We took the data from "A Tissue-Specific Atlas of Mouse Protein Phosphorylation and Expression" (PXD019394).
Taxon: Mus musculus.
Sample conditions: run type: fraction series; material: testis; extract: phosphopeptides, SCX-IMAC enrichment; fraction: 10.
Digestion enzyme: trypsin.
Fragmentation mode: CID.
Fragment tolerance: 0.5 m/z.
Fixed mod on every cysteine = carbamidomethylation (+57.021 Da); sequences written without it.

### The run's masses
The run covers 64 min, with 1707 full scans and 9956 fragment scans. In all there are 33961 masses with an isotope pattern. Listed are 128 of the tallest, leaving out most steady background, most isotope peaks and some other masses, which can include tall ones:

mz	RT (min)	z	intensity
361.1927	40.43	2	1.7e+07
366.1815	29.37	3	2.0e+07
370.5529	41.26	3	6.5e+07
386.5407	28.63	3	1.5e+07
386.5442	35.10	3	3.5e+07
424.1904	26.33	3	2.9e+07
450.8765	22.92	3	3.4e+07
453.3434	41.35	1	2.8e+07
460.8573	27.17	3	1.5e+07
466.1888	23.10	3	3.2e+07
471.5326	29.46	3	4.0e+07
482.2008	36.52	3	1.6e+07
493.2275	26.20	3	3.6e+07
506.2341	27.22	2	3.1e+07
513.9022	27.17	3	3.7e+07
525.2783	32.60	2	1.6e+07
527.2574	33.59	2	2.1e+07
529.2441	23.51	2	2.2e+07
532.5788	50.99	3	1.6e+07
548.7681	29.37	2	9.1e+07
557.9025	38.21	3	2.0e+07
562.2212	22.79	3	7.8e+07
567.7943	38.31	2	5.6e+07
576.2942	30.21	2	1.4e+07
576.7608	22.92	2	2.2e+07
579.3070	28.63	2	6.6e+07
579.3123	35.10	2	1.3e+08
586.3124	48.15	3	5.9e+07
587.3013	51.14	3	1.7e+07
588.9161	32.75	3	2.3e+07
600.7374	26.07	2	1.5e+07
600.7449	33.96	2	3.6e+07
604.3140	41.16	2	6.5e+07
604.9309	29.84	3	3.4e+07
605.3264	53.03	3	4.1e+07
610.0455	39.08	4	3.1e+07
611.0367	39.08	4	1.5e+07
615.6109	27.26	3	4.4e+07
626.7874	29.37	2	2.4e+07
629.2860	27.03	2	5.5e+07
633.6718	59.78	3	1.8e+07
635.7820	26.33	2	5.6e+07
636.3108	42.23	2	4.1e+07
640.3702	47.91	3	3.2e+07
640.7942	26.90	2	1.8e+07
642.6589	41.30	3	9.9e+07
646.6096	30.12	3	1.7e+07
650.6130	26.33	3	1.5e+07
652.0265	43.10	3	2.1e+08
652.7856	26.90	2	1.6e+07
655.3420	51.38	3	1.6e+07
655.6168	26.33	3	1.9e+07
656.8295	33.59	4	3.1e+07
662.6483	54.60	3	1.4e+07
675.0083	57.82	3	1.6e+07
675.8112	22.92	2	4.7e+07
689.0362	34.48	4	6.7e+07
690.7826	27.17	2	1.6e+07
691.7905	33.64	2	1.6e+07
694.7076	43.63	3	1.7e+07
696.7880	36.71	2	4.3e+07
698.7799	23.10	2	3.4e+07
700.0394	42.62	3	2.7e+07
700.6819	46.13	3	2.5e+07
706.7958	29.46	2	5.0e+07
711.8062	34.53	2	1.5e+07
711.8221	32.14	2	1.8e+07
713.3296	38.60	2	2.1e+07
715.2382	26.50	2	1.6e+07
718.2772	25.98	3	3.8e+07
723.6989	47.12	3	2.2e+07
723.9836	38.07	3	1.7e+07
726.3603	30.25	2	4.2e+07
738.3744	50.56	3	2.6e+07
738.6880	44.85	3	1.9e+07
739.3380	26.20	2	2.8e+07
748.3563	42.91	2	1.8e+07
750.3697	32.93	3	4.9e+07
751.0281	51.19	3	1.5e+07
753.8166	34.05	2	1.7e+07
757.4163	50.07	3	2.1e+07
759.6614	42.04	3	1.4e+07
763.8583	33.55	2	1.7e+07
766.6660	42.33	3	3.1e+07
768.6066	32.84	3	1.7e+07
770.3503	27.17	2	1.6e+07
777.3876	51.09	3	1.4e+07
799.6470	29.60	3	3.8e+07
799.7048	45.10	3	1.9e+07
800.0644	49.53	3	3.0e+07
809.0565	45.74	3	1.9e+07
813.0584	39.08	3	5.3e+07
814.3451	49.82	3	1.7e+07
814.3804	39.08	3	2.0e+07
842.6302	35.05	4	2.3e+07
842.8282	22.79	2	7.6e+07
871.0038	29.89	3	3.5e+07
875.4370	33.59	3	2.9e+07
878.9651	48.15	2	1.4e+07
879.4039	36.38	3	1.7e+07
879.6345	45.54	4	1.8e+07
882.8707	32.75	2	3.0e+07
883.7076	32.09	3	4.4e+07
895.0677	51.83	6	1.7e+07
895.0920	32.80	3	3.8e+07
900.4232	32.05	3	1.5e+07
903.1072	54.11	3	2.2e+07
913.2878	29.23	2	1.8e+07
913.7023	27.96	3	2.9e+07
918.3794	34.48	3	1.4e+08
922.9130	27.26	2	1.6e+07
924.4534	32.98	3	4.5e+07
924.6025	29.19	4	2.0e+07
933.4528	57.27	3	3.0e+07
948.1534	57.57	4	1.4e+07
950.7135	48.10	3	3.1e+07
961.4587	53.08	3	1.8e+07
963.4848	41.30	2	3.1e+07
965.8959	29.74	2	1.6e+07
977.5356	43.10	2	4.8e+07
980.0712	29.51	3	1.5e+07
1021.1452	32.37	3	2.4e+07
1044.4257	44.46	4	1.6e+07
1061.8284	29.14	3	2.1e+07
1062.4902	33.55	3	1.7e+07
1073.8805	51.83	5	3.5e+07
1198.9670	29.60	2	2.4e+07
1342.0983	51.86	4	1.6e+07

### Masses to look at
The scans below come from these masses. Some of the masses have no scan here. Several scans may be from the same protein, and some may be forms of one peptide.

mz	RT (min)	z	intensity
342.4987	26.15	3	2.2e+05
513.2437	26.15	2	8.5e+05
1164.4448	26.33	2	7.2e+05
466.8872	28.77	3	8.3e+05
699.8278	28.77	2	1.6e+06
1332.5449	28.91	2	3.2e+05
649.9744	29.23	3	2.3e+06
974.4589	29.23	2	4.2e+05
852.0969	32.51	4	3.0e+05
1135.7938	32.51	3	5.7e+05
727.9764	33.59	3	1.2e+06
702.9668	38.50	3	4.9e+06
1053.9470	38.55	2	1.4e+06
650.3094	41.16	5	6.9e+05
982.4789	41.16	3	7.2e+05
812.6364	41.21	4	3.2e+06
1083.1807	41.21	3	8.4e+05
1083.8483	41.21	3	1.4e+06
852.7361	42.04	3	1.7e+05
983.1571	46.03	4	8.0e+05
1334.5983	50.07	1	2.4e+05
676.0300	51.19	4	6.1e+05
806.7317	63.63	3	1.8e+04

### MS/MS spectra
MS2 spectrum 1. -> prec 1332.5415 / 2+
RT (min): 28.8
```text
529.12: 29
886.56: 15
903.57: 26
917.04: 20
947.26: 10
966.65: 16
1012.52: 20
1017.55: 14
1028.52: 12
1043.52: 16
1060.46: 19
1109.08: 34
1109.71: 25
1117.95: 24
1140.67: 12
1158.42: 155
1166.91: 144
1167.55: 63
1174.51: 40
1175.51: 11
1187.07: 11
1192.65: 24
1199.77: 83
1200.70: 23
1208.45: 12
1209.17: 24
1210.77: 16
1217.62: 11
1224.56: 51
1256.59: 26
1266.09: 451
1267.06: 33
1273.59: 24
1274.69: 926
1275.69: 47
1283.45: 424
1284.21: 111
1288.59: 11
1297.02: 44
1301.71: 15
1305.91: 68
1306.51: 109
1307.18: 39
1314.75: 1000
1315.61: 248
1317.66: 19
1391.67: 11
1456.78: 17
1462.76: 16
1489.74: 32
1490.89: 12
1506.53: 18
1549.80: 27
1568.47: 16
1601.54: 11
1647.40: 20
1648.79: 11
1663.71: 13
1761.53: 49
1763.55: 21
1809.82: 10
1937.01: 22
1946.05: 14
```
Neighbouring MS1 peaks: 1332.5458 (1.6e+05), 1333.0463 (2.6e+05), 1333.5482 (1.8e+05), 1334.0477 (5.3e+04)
Peaks accounted for:
1283.45 → prec-H3PO4(2+)
1158.42 → y10
1166.91 → y21(2+)
1224.56 → y22(2+)
1549.80 → y15-H3PO4
1256.59 → y11-NH3
903.57 → b8
1273.59 → y11
1117.95 → y21-H3PO4(2+)
1060.46 → y10-H3PO4
1946.05 → b18-H3PO4
1663.71 → y16-H3PO4
Assignment: ESDTKNEVNGTSEDIKS[+79.9663]EGDTQSN - 0.40 / ESDTKNEVNGTSEDIKSEGDT[+79.9663]QSN - 0.30 / ESDTKNEVNGTSEDIKSEGDTQS[+79.9663]N - 0.25
Source protein: Luc7-like protein 3 (Luc7l3, Q5SUF2)

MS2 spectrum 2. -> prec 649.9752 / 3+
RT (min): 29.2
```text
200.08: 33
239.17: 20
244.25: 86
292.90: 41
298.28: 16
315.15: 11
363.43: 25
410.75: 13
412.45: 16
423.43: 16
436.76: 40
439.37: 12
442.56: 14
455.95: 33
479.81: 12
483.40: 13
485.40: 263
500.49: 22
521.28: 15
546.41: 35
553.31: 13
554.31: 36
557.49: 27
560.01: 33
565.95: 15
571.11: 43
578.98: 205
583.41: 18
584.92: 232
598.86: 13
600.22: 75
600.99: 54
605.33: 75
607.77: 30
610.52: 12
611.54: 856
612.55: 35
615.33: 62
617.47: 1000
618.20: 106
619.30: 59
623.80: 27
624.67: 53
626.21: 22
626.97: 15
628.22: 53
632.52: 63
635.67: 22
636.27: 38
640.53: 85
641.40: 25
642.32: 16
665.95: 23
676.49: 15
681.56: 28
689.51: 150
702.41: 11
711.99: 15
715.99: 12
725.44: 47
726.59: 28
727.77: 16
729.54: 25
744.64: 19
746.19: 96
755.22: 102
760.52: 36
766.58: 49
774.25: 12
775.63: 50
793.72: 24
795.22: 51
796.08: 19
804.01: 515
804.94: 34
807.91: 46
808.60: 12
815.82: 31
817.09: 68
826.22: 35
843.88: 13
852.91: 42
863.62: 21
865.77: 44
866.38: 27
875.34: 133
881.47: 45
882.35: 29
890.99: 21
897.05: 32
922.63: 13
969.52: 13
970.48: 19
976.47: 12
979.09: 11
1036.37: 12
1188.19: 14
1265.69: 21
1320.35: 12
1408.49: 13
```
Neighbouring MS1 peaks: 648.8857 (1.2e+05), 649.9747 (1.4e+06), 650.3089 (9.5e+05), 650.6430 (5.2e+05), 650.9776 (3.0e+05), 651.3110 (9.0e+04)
Peaks accounted for:
617.47 → prec-H3PO4(3+)
804.01 → b16-H3PO4(2+)
485.40 → y8(2+)
689.51 → y12(2+)
875.34 → y16(2+) or b9-NH3
244.25 → y2
640.53 → y12-H3PO4(2+)
725.44 → b8
881.47 → b10-H3PO4
554.31 → b6-NH3
760.52 → y14(2+)
826.22 → y16-H3PO4(2+)
200.08 → b2
882.35 → b10-H3PO4 M+1
726.59 → b8 M+1
363.43 → b8(2+)
500.49 → b5
Assignment: AKTQAAGPS[+79.9663]SPPRPPT[+79.9663]PK - 0.65 / AKTQAAGPSS[+79.9663]PPRPPT[+79.9663]PK - 0.30
Source protein: DNA repair protein XRCC1 (Xrcc1, Q60596)

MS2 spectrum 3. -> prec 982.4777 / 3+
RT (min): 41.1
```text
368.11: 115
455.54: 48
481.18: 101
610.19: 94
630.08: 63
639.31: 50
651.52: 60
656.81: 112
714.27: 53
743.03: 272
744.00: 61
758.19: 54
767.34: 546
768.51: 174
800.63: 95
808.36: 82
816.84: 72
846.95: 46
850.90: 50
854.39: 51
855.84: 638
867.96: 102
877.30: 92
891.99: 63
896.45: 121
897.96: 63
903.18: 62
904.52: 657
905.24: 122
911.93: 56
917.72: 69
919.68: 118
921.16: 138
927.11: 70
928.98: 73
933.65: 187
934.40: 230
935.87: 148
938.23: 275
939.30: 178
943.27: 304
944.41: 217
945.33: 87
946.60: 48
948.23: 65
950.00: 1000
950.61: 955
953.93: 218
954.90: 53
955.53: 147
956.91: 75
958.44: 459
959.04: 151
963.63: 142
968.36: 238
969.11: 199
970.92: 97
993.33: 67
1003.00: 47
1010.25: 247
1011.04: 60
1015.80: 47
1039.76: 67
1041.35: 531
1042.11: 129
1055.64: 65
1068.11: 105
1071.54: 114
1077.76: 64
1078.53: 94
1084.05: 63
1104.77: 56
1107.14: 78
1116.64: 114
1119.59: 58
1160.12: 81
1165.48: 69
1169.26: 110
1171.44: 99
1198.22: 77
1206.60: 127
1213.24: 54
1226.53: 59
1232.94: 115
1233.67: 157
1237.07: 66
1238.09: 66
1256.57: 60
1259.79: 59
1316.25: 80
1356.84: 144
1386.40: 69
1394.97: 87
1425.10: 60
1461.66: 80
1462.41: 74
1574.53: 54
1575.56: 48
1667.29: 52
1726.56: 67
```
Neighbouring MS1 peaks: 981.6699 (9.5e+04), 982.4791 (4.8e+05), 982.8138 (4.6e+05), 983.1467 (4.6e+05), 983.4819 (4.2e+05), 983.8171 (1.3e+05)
Peaks accounted for:
950.00 → prec-H3PO4(3+)
904.52 → y16(2+)
855.84 → y15(2+)
767.34 → y7
1041.35 → b19-H3PO4(2+)
743.03 → y13(2+)
1010.25 → b9
968.36 → y17(2+)
934.40 → y8
768.51 → y7 M+1
1356.84 → b24(2+)
919.68 → y17-H3PO4(2+)
368.11 → b3
1232.94 → y22(2+)
481.18 → b4
610.19 → b5
1461.66 → b13
956.91 → b17(2+)
993.33 → b9-NH3
1039.76 → y19(2+)
1119.59 → y21-H3PO4(2+)
Assignment: [-17.0265]-QQQLEEEAAKPPEPEKPVS[+79.9663]PPPIESK - 0.99
Source protein: Nuclear receptor corepressor 2 (Ncor2, Q9WU42)

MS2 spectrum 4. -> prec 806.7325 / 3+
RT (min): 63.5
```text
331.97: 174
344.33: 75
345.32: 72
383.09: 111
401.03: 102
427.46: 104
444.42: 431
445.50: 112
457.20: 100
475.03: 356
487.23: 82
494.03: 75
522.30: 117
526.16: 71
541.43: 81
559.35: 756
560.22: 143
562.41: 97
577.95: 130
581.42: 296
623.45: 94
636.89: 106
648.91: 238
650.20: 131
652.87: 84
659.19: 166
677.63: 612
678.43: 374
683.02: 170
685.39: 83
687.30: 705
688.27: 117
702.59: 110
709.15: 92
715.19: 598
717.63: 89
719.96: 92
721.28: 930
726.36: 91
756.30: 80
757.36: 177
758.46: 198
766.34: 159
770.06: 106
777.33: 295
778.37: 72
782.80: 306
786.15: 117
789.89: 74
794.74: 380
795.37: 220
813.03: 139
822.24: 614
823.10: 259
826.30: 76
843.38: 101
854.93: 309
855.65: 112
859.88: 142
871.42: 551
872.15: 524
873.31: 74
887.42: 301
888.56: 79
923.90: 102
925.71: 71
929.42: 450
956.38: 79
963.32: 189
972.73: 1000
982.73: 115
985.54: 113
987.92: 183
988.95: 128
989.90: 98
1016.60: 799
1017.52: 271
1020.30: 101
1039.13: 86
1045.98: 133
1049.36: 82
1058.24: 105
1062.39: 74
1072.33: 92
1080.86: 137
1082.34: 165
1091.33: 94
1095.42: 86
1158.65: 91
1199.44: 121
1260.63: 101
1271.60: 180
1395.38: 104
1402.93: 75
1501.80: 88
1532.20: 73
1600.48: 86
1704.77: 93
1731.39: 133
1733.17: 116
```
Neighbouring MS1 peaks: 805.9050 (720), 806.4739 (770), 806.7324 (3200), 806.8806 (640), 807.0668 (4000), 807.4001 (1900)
Peaks accounted for:
972.73 → y17(2+)
1016.60 → y9
559.35 → y5
687.30 → y6
822.24 → y14(2+)
871.42 → y15(2+)
929.42 → y16(2+)
444.42 → y4
475.03 → b4
887.42 → y8
1017.52 → y9 M+1
648.91 → y17(3+)
987.92 → b17(2+)
1271.60 → b11
757.36 → b13-H2O(2+)
659.19 → b6-H2O or b17(3+)
766.34 → b13(2+)
560.22 → y5 M+1
1080.86 → y19(2+)
688.27 → y6 M+1
445.50 → y4 M+1
401.03 → y7(2+)
1260.63 → y11
457.20 → b4-H2O
562.41 → b5
1158.65 → b10
888.56 → y8 M+1
344.33 → y6(2+)
Assignment: [+42.0106]-TDESSDVPRELMESIKDVIGR - 0.99
Source protein: F-actin-uncapping protein LRRC16A (Carmil1, Q6EDY6)

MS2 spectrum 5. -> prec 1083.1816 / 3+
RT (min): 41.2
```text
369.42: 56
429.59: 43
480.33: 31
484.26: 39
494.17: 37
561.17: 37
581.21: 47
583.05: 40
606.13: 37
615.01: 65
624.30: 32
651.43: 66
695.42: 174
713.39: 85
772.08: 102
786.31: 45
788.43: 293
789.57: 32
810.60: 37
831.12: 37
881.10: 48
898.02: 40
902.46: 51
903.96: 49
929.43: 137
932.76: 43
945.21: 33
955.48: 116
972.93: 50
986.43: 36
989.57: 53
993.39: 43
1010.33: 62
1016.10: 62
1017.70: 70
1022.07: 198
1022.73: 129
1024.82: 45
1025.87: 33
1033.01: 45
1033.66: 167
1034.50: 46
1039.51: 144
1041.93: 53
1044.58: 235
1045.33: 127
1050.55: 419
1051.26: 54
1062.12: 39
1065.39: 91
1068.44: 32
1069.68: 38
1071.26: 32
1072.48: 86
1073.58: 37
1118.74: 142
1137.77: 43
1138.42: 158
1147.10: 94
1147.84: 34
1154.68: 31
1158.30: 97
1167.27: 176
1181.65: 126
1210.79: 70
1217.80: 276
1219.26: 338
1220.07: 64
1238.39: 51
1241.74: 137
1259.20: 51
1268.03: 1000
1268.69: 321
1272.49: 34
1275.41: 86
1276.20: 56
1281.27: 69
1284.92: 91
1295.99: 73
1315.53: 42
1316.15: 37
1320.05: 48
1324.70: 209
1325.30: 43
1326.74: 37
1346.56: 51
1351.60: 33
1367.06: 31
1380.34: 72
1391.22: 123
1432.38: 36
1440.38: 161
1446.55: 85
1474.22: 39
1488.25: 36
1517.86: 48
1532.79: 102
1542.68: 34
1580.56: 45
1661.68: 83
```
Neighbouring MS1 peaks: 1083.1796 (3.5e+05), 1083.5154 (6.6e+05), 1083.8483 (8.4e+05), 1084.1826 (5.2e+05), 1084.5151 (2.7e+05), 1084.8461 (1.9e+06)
Peaks accounted for:
1268.03 → y23(2+)
1050.55 → prec-H3PO4(3+)
1219.26 → y23-H3PO4(2+)
788.43 → y7
1217.80 → y22(2+)
1324.70 → y24(2+)
1022.07 → y28(3+)
1167.27 → y21(2+)
695.42 → b7-H2O
1440.38 → b27(2+)
1039.51 → y19-H3PO4(2+) or y29-H2O(3+)
929.43 → y16(2+)
1022.73 → y18(2+)
1181.65 → b23-H3PO4(2+) or y10-NH3
1391.22 → b27-H3PO4(2+)
955.48 → y8
772.08 → y13(2+)
1158.30 → y21-H2O(2+)
1147.10 → b22(2+)
713.39 → b7
1446.55 → y26(2+)
615.01 → y11-H3PO4(2+)
369.42 → y3
972.93 → y17(2+)
1326.74 → y11
1488.25 → b29-H3PO4(2+)
1542.68 → y13
789.57 → y7 M+1
480.33 → y4-NH3
Assignment: IADGNEITTGTMVSSIDSEKQDS[+79.9663]PPPKPPR - 0.98
Source protein: Tyrosine-protein phosphatase non-receptor type 12 (Ptpn12, P35831)

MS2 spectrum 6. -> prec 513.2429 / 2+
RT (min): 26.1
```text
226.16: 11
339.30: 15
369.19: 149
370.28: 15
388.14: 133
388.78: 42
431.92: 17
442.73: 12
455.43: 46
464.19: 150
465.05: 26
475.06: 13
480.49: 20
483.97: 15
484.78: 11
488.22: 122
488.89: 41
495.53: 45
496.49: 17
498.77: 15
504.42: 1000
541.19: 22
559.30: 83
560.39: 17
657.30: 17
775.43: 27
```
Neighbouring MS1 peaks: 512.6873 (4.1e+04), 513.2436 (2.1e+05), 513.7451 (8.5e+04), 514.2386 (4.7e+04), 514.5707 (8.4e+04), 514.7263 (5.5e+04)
Peaks accounted for:
504.42 → prec-H2O(2+)
464.19 → prec-H3PO4(2+)
369.19 → y3
388.14 → y6(2+)
559.30 → b5-H3PO4
775.43 → y6
657.30 → b5
560.39 → b5-H3PO4 M+1
370.28 → y3 M+1
Assignment: YSPKT[+79.9663]PPR - 0.95
Source protein: E3 SUMO-protein ligase RanBP2 (Ranbp2, Q9ERU9)

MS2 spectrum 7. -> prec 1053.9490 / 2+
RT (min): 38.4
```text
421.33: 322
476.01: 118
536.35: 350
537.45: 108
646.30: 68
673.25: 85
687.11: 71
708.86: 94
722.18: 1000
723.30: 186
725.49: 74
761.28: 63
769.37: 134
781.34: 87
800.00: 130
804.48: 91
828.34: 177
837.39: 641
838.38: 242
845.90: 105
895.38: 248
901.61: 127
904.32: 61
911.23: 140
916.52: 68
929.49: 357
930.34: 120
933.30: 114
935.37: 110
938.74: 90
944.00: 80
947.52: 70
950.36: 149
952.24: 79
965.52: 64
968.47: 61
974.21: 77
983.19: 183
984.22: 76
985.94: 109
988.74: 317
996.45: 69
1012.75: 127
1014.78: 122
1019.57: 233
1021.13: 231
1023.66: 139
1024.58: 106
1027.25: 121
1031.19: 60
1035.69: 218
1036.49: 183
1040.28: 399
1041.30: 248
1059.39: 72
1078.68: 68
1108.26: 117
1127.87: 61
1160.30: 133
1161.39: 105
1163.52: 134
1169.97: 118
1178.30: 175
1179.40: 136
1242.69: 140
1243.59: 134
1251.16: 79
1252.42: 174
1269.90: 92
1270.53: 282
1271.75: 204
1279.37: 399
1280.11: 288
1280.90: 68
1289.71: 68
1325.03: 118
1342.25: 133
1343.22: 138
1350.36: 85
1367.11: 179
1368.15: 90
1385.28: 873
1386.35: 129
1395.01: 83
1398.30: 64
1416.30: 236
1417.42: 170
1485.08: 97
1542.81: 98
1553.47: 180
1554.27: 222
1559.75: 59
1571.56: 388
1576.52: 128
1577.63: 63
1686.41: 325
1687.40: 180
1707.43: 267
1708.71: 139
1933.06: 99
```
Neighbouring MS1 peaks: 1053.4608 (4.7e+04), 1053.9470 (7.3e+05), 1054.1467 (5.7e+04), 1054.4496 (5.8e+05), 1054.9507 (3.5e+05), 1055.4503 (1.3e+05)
Peaks accounted for:
722.18 → y6
1385.28 → b13
837.39 → y7
1040.28 → b10-H2O
1279.37 → y11
1571.56 → b15
929.49 → b9
536.35 → y4
1686.41 → b16
421.33 → y3
1270.53 → b12
1707.43 → y14
1041.30 → b10-H2O M+1
838.38 → y7 M+1
1416.30 → y12
723.30 → y6 M+1
1553.47 → b15-H2O
1687.40 → b16 M+1
828.34 → b8
1178.30 → y10
1252.42 → b12-H2O
1417.42 → y12 M+1
911.23 → b9-H2O
1179.40 → y10 M+1
1160.30 → y10-H2O
1386.35 → b13 M+1
1576.52 → y13
930.34 → b9 M+1
935.37 → y8-NH3
537.45 → y4 M+1
1161.39 → y10-H2O M+1
708.86 → y12(2+)
673.25 → b7-H2O
952.24 → y8
947.52 → y16(2+)
1398.30 → y12-H2O
1577.63 → y13 M+1
1031.19 → y9-H2O
Assignment: AAASVMCHTEPDDADDFVR - 0.99
Source protein: Testis-expressed protein 30 (Tex30, Q3TUU5)

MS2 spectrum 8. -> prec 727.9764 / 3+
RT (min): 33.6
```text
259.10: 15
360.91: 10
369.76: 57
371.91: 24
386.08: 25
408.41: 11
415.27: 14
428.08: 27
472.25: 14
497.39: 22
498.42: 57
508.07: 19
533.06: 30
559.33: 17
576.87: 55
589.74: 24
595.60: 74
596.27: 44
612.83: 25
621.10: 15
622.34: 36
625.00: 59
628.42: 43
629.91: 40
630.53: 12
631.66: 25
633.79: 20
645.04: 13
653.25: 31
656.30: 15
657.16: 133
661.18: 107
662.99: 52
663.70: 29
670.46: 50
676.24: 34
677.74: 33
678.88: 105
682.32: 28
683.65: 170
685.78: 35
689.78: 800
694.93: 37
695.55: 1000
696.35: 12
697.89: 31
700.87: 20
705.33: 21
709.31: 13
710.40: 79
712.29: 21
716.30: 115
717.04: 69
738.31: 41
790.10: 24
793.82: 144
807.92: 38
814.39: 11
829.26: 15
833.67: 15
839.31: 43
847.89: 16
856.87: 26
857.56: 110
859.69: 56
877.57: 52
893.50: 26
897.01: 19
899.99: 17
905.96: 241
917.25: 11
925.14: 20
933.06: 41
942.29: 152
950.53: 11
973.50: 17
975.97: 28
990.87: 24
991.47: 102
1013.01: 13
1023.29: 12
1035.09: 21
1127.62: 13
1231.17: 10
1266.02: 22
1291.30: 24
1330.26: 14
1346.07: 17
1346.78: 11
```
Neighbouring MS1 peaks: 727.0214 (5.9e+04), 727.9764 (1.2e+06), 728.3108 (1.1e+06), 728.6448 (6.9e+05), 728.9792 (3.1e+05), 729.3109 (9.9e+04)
Peaks accounted for:
695.55 → prec-H3PO4(3+)
689.78 → y19(3+)
905.96 → y16(2+)
942.29 → y18-H3PO4(2+)
793.82 → y14(2+)
661.18 → y18(3+)
369.76 → y7(2+)
576.87 → y10(2+)
877.57 → y15(2+)
596.27 → b6
738.31 → y7
676.24 → b7-NH3
682.32 → b8-H3PO4
856.87 → y16-H3PO4(2+)
990.87 → y18(2+)
Assignment: NSGLGS[+79.9663]PSHLCSS[+79.9663]PPGPSRK - 0.80 / NSGLGS[+79.9663]PSHLCS[+79.9663]SPPGPSRK - 0.15
Source protein: RING finger protein unkempt homolog (Unk, Q8BL48)

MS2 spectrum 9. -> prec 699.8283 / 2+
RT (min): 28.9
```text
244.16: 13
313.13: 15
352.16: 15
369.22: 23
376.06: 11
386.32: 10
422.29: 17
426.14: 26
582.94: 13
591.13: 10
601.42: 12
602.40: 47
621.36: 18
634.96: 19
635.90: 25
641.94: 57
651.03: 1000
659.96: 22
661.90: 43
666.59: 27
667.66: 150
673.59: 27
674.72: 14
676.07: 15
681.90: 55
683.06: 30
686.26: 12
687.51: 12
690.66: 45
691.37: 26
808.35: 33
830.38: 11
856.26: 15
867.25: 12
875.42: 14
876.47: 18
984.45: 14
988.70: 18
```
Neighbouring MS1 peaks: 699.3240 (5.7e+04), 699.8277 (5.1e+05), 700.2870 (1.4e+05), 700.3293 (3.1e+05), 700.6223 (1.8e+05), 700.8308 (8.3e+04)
Peaks accounted for:
651.03 → prec-H3PO4(2+)
690.66 → y8
808.35 → b8
673.59 → y8-NH3
426.14 → b4-H3PO4
674.72 → y8-NH3 M+1
Assignment: SRS[+79.9663]LGGAVGSASGGR - 0.70 / S[+79.9663]RSLGGAVGSASGGR - 0.20
Source protein: E3 ubiquitin-protein ligase ZNRF2 (Znrf2, Q71FD5)

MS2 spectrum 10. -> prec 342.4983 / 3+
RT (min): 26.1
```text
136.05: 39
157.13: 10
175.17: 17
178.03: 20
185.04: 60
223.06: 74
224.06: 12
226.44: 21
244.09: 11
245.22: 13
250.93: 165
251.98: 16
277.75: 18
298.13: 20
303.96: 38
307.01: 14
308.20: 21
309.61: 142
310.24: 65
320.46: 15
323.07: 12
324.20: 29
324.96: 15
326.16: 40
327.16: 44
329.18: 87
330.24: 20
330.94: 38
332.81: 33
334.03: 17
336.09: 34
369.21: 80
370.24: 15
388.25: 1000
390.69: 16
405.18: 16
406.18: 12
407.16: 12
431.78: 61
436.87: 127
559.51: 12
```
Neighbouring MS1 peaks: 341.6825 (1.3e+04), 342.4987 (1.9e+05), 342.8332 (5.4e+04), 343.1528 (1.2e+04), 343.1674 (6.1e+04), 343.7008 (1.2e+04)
Peaks accounted for:
388.25 → y6(2+)
250.93 → b2
329.18 → b5(2+)
369.21 → y3
223.06 → a2
431.78 → y7(2+)
370.24 → y3 M+1
Assignment: YSPKT[+79.9663]PPR - 0.95
Source protein: E3 SUMO-protein ligase RanBP2 (Ranbp2, Q9ERU9)

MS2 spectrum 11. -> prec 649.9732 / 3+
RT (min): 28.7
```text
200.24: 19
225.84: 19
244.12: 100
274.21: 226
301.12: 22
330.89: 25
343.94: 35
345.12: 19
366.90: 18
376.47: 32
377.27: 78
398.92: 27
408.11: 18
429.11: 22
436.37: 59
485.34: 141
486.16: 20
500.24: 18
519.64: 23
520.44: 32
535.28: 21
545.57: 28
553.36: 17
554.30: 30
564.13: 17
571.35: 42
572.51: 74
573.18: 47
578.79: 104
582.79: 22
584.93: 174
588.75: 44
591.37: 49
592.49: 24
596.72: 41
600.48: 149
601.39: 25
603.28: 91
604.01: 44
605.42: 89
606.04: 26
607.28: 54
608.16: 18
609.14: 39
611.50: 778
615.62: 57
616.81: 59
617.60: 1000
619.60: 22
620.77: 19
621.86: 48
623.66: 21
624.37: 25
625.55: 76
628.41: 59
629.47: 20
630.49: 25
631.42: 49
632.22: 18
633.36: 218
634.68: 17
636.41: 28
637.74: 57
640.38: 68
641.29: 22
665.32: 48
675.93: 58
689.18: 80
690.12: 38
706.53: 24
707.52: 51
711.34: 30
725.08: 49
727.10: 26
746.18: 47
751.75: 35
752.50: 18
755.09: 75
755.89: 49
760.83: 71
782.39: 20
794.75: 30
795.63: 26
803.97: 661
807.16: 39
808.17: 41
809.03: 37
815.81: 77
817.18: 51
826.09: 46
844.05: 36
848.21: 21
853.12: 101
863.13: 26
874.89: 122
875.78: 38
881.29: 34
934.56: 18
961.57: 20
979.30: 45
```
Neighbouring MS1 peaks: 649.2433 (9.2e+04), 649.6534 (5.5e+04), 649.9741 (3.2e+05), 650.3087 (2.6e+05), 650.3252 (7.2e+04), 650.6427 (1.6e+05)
Peaks accounted for:
617.60 → prec-H3PO4(3+)
803.97 → b16-H3PO4(2+)
600.48 → a7
485.34 → y8(2+)
874.89 → y16(2+)
853.12 → b16(2+)
244.12 → y2
603.28 → y10-H2O(2+)
689.18 → y12(2+)
628.41 → b7
571.35 → b6
301.12 → b3
629.47 → b7 M+1
Assignment: AKTQAAGPSS[+79.9663]PPRPPT[+79.9663]PK - 0.85 / AKTQAAGPS[+79.9663]SPPRPPT[+79.9663]PK - 0.10
Source protein: DNA repair protein XRCC1 (Xrcc1, Q60596)

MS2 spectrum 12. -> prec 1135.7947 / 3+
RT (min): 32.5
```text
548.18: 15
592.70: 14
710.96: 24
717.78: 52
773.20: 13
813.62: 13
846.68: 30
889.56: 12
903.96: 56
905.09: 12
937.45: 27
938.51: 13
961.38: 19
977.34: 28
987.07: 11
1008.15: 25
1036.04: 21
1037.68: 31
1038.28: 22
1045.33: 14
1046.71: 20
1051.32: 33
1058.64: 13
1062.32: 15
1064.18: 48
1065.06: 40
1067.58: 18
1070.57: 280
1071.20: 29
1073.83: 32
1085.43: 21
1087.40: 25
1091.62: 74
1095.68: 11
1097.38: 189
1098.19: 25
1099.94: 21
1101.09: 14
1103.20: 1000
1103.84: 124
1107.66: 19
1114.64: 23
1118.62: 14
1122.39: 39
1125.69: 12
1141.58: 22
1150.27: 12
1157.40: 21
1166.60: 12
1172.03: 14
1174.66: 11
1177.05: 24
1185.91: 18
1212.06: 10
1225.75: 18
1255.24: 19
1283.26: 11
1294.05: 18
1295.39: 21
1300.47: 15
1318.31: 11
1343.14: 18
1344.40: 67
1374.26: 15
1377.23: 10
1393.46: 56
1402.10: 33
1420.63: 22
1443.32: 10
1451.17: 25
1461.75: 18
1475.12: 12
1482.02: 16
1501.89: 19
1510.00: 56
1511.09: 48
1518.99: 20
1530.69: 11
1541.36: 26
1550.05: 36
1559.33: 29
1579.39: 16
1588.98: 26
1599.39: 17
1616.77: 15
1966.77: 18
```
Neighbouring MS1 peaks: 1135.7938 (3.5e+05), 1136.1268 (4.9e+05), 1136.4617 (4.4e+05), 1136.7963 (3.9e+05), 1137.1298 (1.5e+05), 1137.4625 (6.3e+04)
Peaks accounted for:
1103.20 → prec-H3PO4(3+)
1091.62 → b10-H3PO4
903.96 → y16(2+)
1510.00 → b26-H3PO4(2+)
1122.39 → b19-H3PO4(2+)
1550.05 → b26-H2O(2+)
1402.10 → b24-H3PO4(2+)
1559.33 → b26(2+)
977.34 → y9
937.45 → b8
1451.17 → b24(2+)
1036.04 → y18-H2O(2+)
1099.94 → y19-H2O(2+)
938.51 → b8 M+1
Assignment: TKEYVSNDAT[+79.9663]QS[+79.9663]DDEEKLQSQQTDTDGGR - 0.95
Source protein: WD repeat-containing protein 44 (Wdr44, Q6NVE8)

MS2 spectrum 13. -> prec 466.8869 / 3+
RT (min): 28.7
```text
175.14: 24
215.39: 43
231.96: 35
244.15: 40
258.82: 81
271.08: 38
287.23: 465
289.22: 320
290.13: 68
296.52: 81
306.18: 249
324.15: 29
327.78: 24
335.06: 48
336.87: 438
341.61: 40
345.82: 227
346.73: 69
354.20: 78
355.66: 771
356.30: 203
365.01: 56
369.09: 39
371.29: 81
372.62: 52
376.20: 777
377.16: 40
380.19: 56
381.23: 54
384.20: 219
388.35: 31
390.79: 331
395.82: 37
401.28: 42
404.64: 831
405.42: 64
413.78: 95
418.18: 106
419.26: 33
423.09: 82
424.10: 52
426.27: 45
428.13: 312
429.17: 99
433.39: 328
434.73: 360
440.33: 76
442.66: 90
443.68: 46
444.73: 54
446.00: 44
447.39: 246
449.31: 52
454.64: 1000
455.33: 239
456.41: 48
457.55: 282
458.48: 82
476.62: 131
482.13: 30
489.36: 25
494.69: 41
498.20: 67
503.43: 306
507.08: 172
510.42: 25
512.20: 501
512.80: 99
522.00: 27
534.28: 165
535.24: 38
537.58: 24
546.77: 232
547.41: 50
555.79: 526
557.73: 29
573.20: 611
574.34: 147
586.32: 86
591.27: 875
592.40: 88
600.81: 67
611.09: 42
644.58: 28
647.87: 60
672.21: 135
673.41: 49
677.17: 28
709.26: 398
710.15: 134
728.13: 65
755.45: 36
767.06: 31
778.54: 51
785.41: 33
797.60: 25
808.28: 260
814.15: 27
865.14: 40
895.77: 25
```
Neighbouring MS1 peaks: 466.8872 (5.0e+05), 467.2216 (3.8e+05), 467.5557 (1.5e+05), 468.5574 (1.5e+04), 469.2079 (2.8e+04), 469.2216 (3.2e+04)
Peaks accounted for:
591.27 → y7
404.64 → b8(2+)
376.20 → y4
555.79 → b12(2+)
512.20 → b11(2+)
709.26 → b7
433.39 → b9(2+)
289.22 → y3
808.28 → b8
306.18 → b7-H3PO4(2+)
546.77 → b12-H2O(2+)
345.82 → y8(2+)
384.20 → b9-H3PO4(2+)
534.28 → y6
710.15 → b7 M+1
476.62 → b10(2+)
592.40 → y7 M+1
296.52 → y7(2+)
426.27 → b4-H3PO4
377.16 → y4 M+1
244.15 → b2
175.14 → y1
Assignment: SRS[+79.9663]LGGAVGSASGGR - 0.50 / S[+79.9663]RSLGGAVGSASGGR - 0.45
Source protein: E3 ubiquitin-protein ligase ZNRF2 (Znrf2, Q71FD5)

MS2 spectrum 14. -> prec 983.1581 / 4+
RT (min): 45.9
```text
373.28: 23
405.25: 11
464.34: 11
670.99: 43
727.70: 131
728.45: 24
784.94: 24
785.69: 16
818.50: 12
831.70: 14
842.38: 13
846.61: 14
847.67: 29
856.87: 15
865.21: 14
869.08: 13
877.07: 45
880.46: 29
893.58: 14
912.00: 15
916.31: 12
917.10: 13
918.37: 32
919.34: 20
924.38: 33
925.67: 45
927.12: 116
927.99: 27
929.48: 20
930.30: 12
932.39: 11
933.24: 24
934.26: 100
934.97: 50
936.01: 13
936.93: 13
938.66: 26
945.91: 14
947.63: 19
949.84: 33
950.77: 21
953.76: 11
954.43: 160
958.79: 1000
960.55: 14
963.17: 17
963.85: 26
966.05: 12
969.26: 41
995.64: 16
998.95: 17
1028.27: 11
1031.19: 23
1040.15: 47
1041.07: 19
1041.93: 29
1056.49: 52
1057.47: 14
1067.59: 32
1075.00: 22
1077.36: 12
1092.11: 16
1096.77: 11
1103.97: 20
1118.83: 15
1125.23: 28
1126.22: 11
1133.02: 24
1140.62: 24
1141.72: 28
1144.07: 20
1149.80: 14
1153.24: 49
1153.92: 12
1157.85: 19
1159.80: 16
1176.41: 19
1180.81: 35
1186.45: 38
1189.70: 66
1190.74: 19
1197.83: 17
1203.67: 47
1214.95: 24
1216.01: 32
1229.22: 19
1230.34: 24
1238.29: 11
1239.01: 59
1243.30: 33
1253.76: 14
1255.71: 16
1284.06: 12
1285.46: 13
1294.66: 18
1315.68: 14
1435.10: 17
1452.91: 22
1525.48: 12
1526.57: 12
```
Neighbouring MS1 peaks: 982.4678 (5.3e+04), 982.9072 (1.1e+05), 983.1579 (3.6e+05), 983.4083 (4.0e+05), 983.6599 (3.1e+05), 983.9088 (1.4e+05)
Peaks accounted for:
958.79 → prec-H3PO4(4+)
727.70 → y12(2+)
927.12 → y8
934.26 → y16-H3PO4(2+)
1189.70 → b21-H3PO4(2+)
1056.49 → y9
1040.15 → b18(2+)
1203.67 → y10
927.99 → y8 M+1
933.24 → b17-H3PO4(2+)
784.94 → y13(2+)
373.28 → y3
1452.91 → b25-H3PO4(2+)
1057.47 → y9 M+1
Assignment: ANTSSDLEKDDDAYKT[+79.9663]EDS[+79.9663]DDIHFEPVVQMPEK picked at isotope +1 - 0.30 / ANTSS[+79.9663]DLEKDDDAYKTEDS[+79.9663]DDIHFEPVVQMPEK picked at isotope +1 - 0.20 / ANTS[+79.9663]SDLEKDDDAYKTEDS[+79.9663]DDIHFEPVVQMPEK picked at isotope +1 - 0.20 / ANTSSDLEKDDDAY[+79.9663]KTEDS[+79.9663]DDIHFEPVVQMPEK picked at isotope +1 - 0.15
Source protein: E3 SUMO-protein ligase RanBP2 (Ranbp2, Q9ERU9)

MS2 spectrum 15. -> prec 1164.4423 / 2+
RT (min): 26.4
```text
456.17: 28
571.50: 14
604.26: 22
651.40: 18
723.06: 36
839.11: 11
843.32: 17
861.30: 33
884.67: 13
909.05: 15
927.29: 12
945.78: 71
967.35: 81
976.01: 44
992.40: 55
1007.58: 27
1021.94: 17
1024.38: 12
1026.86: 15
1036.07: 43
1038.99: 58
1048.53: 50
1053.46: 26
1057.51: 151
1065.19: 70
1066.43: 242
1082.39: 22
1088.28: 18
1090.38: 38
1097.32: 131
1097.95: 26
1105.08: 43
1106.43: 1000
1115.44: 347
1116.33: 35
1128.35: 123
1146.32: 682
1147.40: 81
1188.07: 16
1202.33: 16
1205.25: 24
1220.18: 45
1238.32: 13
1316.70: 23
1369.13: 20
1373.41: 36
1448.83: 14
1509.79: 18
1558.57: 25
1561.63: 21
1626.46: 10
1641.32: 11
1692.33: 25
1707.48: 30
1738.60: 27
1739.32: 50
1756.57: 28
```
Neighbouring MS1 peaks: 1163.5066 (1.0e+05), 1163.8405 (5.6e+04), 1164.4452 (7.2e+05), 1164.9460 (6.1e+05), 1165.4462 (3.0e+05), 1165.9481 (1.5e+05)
Peaks accounted for:
1115.44 → prec-H3PO4(2+)
1220.18 → b10-H2O
976.01 → b8-H2O
1036.07 → y18(2+)
1105.08 → b9-H2O
1090.38 → y10
1373.41 → y13-H2O
861.30 → y8
1707.48 → b14-NH3
456.17 → b4-H3PO4
1756.57 → y16-H2O
1558.57 → y14
1205.25 → y11
604.26 → y6
1561.63 → y15-H3PO4
1369.13 → b12-H3PO4
1238.32 → b10
839.11 → b7-H3PO4
1626.46 → b14-H3PO4
Assignment: EKT[+79.9663]DDTS[+79.9663]GEDNDEKEAVASK - 0.80 / EKTDDT[+79.9663]S[+79.9663]GEDNDEKEAVASK - 0.15 / EKT[+79.9663]DDT[+79.9663]SGEDNDEKEAVASK - 0.05
Source protein: Nuclear receptor corepressor 2 (Ncor2, Q9WU42)

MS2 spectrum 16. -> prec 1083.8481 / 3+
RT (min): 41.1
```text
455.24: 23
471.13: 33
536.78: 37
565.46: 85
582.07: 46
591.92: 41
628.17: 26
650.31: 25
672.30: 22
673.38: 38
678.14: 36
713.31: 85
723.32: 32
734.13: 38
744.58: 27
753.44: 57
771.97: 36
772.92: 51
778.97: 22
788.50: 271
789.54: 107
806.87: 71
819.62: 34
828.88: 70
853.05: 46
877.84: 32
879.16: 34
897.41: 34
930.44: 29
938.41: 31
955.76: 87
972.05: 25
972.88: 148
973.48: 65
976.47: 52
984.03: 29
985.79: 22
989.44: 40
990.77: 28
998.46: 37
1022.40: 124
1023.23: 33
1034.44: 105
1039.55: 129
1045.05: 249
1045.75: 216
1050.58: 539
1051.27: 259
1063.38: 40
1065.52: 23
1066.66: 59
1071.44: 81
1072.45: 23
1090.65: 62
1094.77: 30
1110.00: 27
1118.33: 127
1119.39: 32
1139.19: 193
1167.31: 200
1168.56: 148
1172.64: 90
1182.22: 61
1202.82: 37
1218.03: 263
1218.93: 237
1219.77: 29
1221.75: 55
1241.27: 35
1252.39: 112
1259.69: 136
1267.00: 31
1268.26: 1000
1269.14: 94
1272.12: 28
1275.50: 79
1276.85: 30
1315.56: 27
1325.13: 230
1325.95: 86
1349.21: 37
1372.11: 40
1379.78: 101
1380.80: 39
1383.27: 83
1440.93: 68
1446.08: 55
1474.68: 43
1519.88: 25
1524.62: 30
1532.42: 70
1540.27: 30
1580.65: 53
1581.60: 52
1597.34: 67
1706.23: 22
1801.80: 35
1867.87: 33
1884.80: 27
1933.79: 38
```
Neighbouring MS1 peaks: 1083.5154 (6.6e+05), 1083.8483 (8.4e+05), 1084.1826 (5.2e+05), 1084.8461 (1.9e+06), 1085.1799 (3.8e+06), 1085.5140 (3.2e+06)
Peaks accounted for:
1268.26 → y23(2+)
1050.58 → prec-H3PO4(3+)
788.50 → y7
1218.03 → y22(2+)
1325.13 → y24(2+)
1045.75 → a11 or y29(3+)
1167.31 → y21(2+)
1118.33 → y21-H3PO4(2+)
789.54 → y7 M+1
955.76 → y8
713.31 → b7
1532.42 → y28(2+)
723.32 → y13-H3PO4(2+)
Assignment: IADGNEITTGTMVSSIDSEKQDS[+79.9663]PPPKPPR picked at isotope +2 - 0.60 / IADGNEITTGTMVSSIDS[+79.9663]EKQDSPPPKPPR picked at isotope +2 - 0.25 / IADGNEITTGTMVS[+79.9663]SIDSEKQDSPPPKPPR picked at isotope +2 - 0.05
Source protein: Tyrosine-protein phosphatase non-receptor type 12 (Ptpn12, P35831)

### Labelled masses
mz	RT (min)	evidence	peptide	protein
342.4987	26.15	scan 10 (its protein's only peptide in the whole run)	YSPKT[+79.9663]PPR	Ranbp2 (rests on one peptide)
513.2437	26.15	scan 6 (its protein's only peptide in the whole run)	YSPKT[+79.9663]PPR	Ranbp2 (rests on one peptide)
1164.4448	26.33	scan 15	EKT[+79.9663]DDTS[+79.9663]GEDNDEKEAVASK (site uncertain)	Ncor2
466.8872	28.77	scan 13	SRS[+79.9663]LGGAVGSASGGR (site uncertain)	Znrf2
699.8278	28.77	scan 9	SRS[+79.9663]LGGAVGSASGGR (site uncertain)	Znrf2
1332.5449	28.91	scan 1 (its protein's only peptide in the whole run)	ESDTKNEVNGTSEDIKS[+79.9663]EGDTQSN (site uncertain)	Luc7l3 (rests on one peptide)
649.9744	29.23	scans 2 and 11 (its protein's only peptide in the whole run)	AKTQAAGPSS[+79.9663]PPRPPT[+79.9663]PK (site uncertain)	Xrcc1 (rests on one peptide)
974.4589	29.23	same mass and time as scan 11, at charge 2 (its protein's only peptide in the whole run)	AKTQAAGPSS[+79.9663]PPRPPT[+79.9663]PK (site uncertain)	Xrcc1 (rests on one peptide)
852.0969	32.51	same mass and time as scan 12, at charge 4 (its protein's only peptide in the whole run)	TKEYVSNDAT[+79.9663]QS[+79.9663]DDEEKLQSQQTDTDGGR	Wdr44 (rests on one peptide)
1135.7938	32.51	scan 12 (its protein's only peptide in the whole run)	TKEYVSNDAT[+79.9663]QS[+79.9663]DDEEKLQSQQTDTDGGR	Wdr44 (rests on one peptide)
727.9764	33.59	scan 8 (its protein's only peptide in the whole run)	NSGLGS[+79.9663]PSHLCSS[+79.9663]PPGPSRK (site uncertain)	Unk (rests on one peptide)
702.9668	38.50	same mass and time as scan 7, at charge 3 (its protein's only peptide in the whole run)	AAASVMCHTEPDDADDFVR	Tex30 (rests on one peptide)
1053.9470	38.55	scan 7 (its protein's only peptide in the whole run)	AAASVMCHTEPDDADDFVR	Tex30 (rests on one peptide)
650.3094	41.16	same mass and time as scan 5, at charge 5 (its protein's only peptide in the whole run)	IADGNEITTGTMVSSIDSEKQDS[+79.9663]PPPKPPR	Ptpn12 (rests on one peptide)
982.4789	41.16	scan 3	[-17.0265]-QQQLEEEAAKPPEPEKPVS[+79.9663]PPPIESK	Ncor2
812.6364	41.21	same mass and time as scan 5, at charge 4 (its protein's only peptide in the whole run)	IADGNEITTGTMVSSIDSEKQDS[+79.9663]PPPKPPR	Ptpn12 (rests on one peptide)
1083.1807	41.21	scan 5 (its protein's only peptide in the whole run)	IADGNEITTGTMVSSIDSEKQDS[+79.9663]PPPKPPR	Ptpn12 (rests on one peptide)
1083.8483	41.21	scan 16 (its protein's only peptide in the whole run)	IADGNEITTGTMVSSIDSEKQDS[+79.9663]PPPKPPR picked at isotope +2 (site uncertain)	Ptpn12 (rests on one peptide)
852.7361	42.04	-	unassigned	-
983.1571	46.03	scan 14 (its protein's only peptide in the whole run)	ANTSSDLEKDDDAYKT[+79.9663]EDS[+79.9663]DDIHFEPVVQMPEK picked at isotope +1 (site uncertain)	Ranbp2 (rests on one peptide)
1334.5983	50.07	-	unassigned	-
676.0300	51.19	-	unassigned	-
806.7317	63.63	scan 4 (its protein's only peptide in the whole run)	[+42.0106]-TDESSDVPRELMESIKDVIGR	Carmil1 (rests on one peptide)

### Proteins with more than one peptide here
- Scans 3 and 15: 2 peptides of Nuclear receptor corepressor 2 (Ncor2, Q9WU42). These scans cover residues 197-222 and 544-563 of its 2472 residues.
- Scans 6, 10 and 14: 2 peptides of E3 SUMO-protein ligase RanBP2 (Ranbp2, Q9ERU9). These scans cover residues 795-802 and 1827-1859 of its 3053 residues.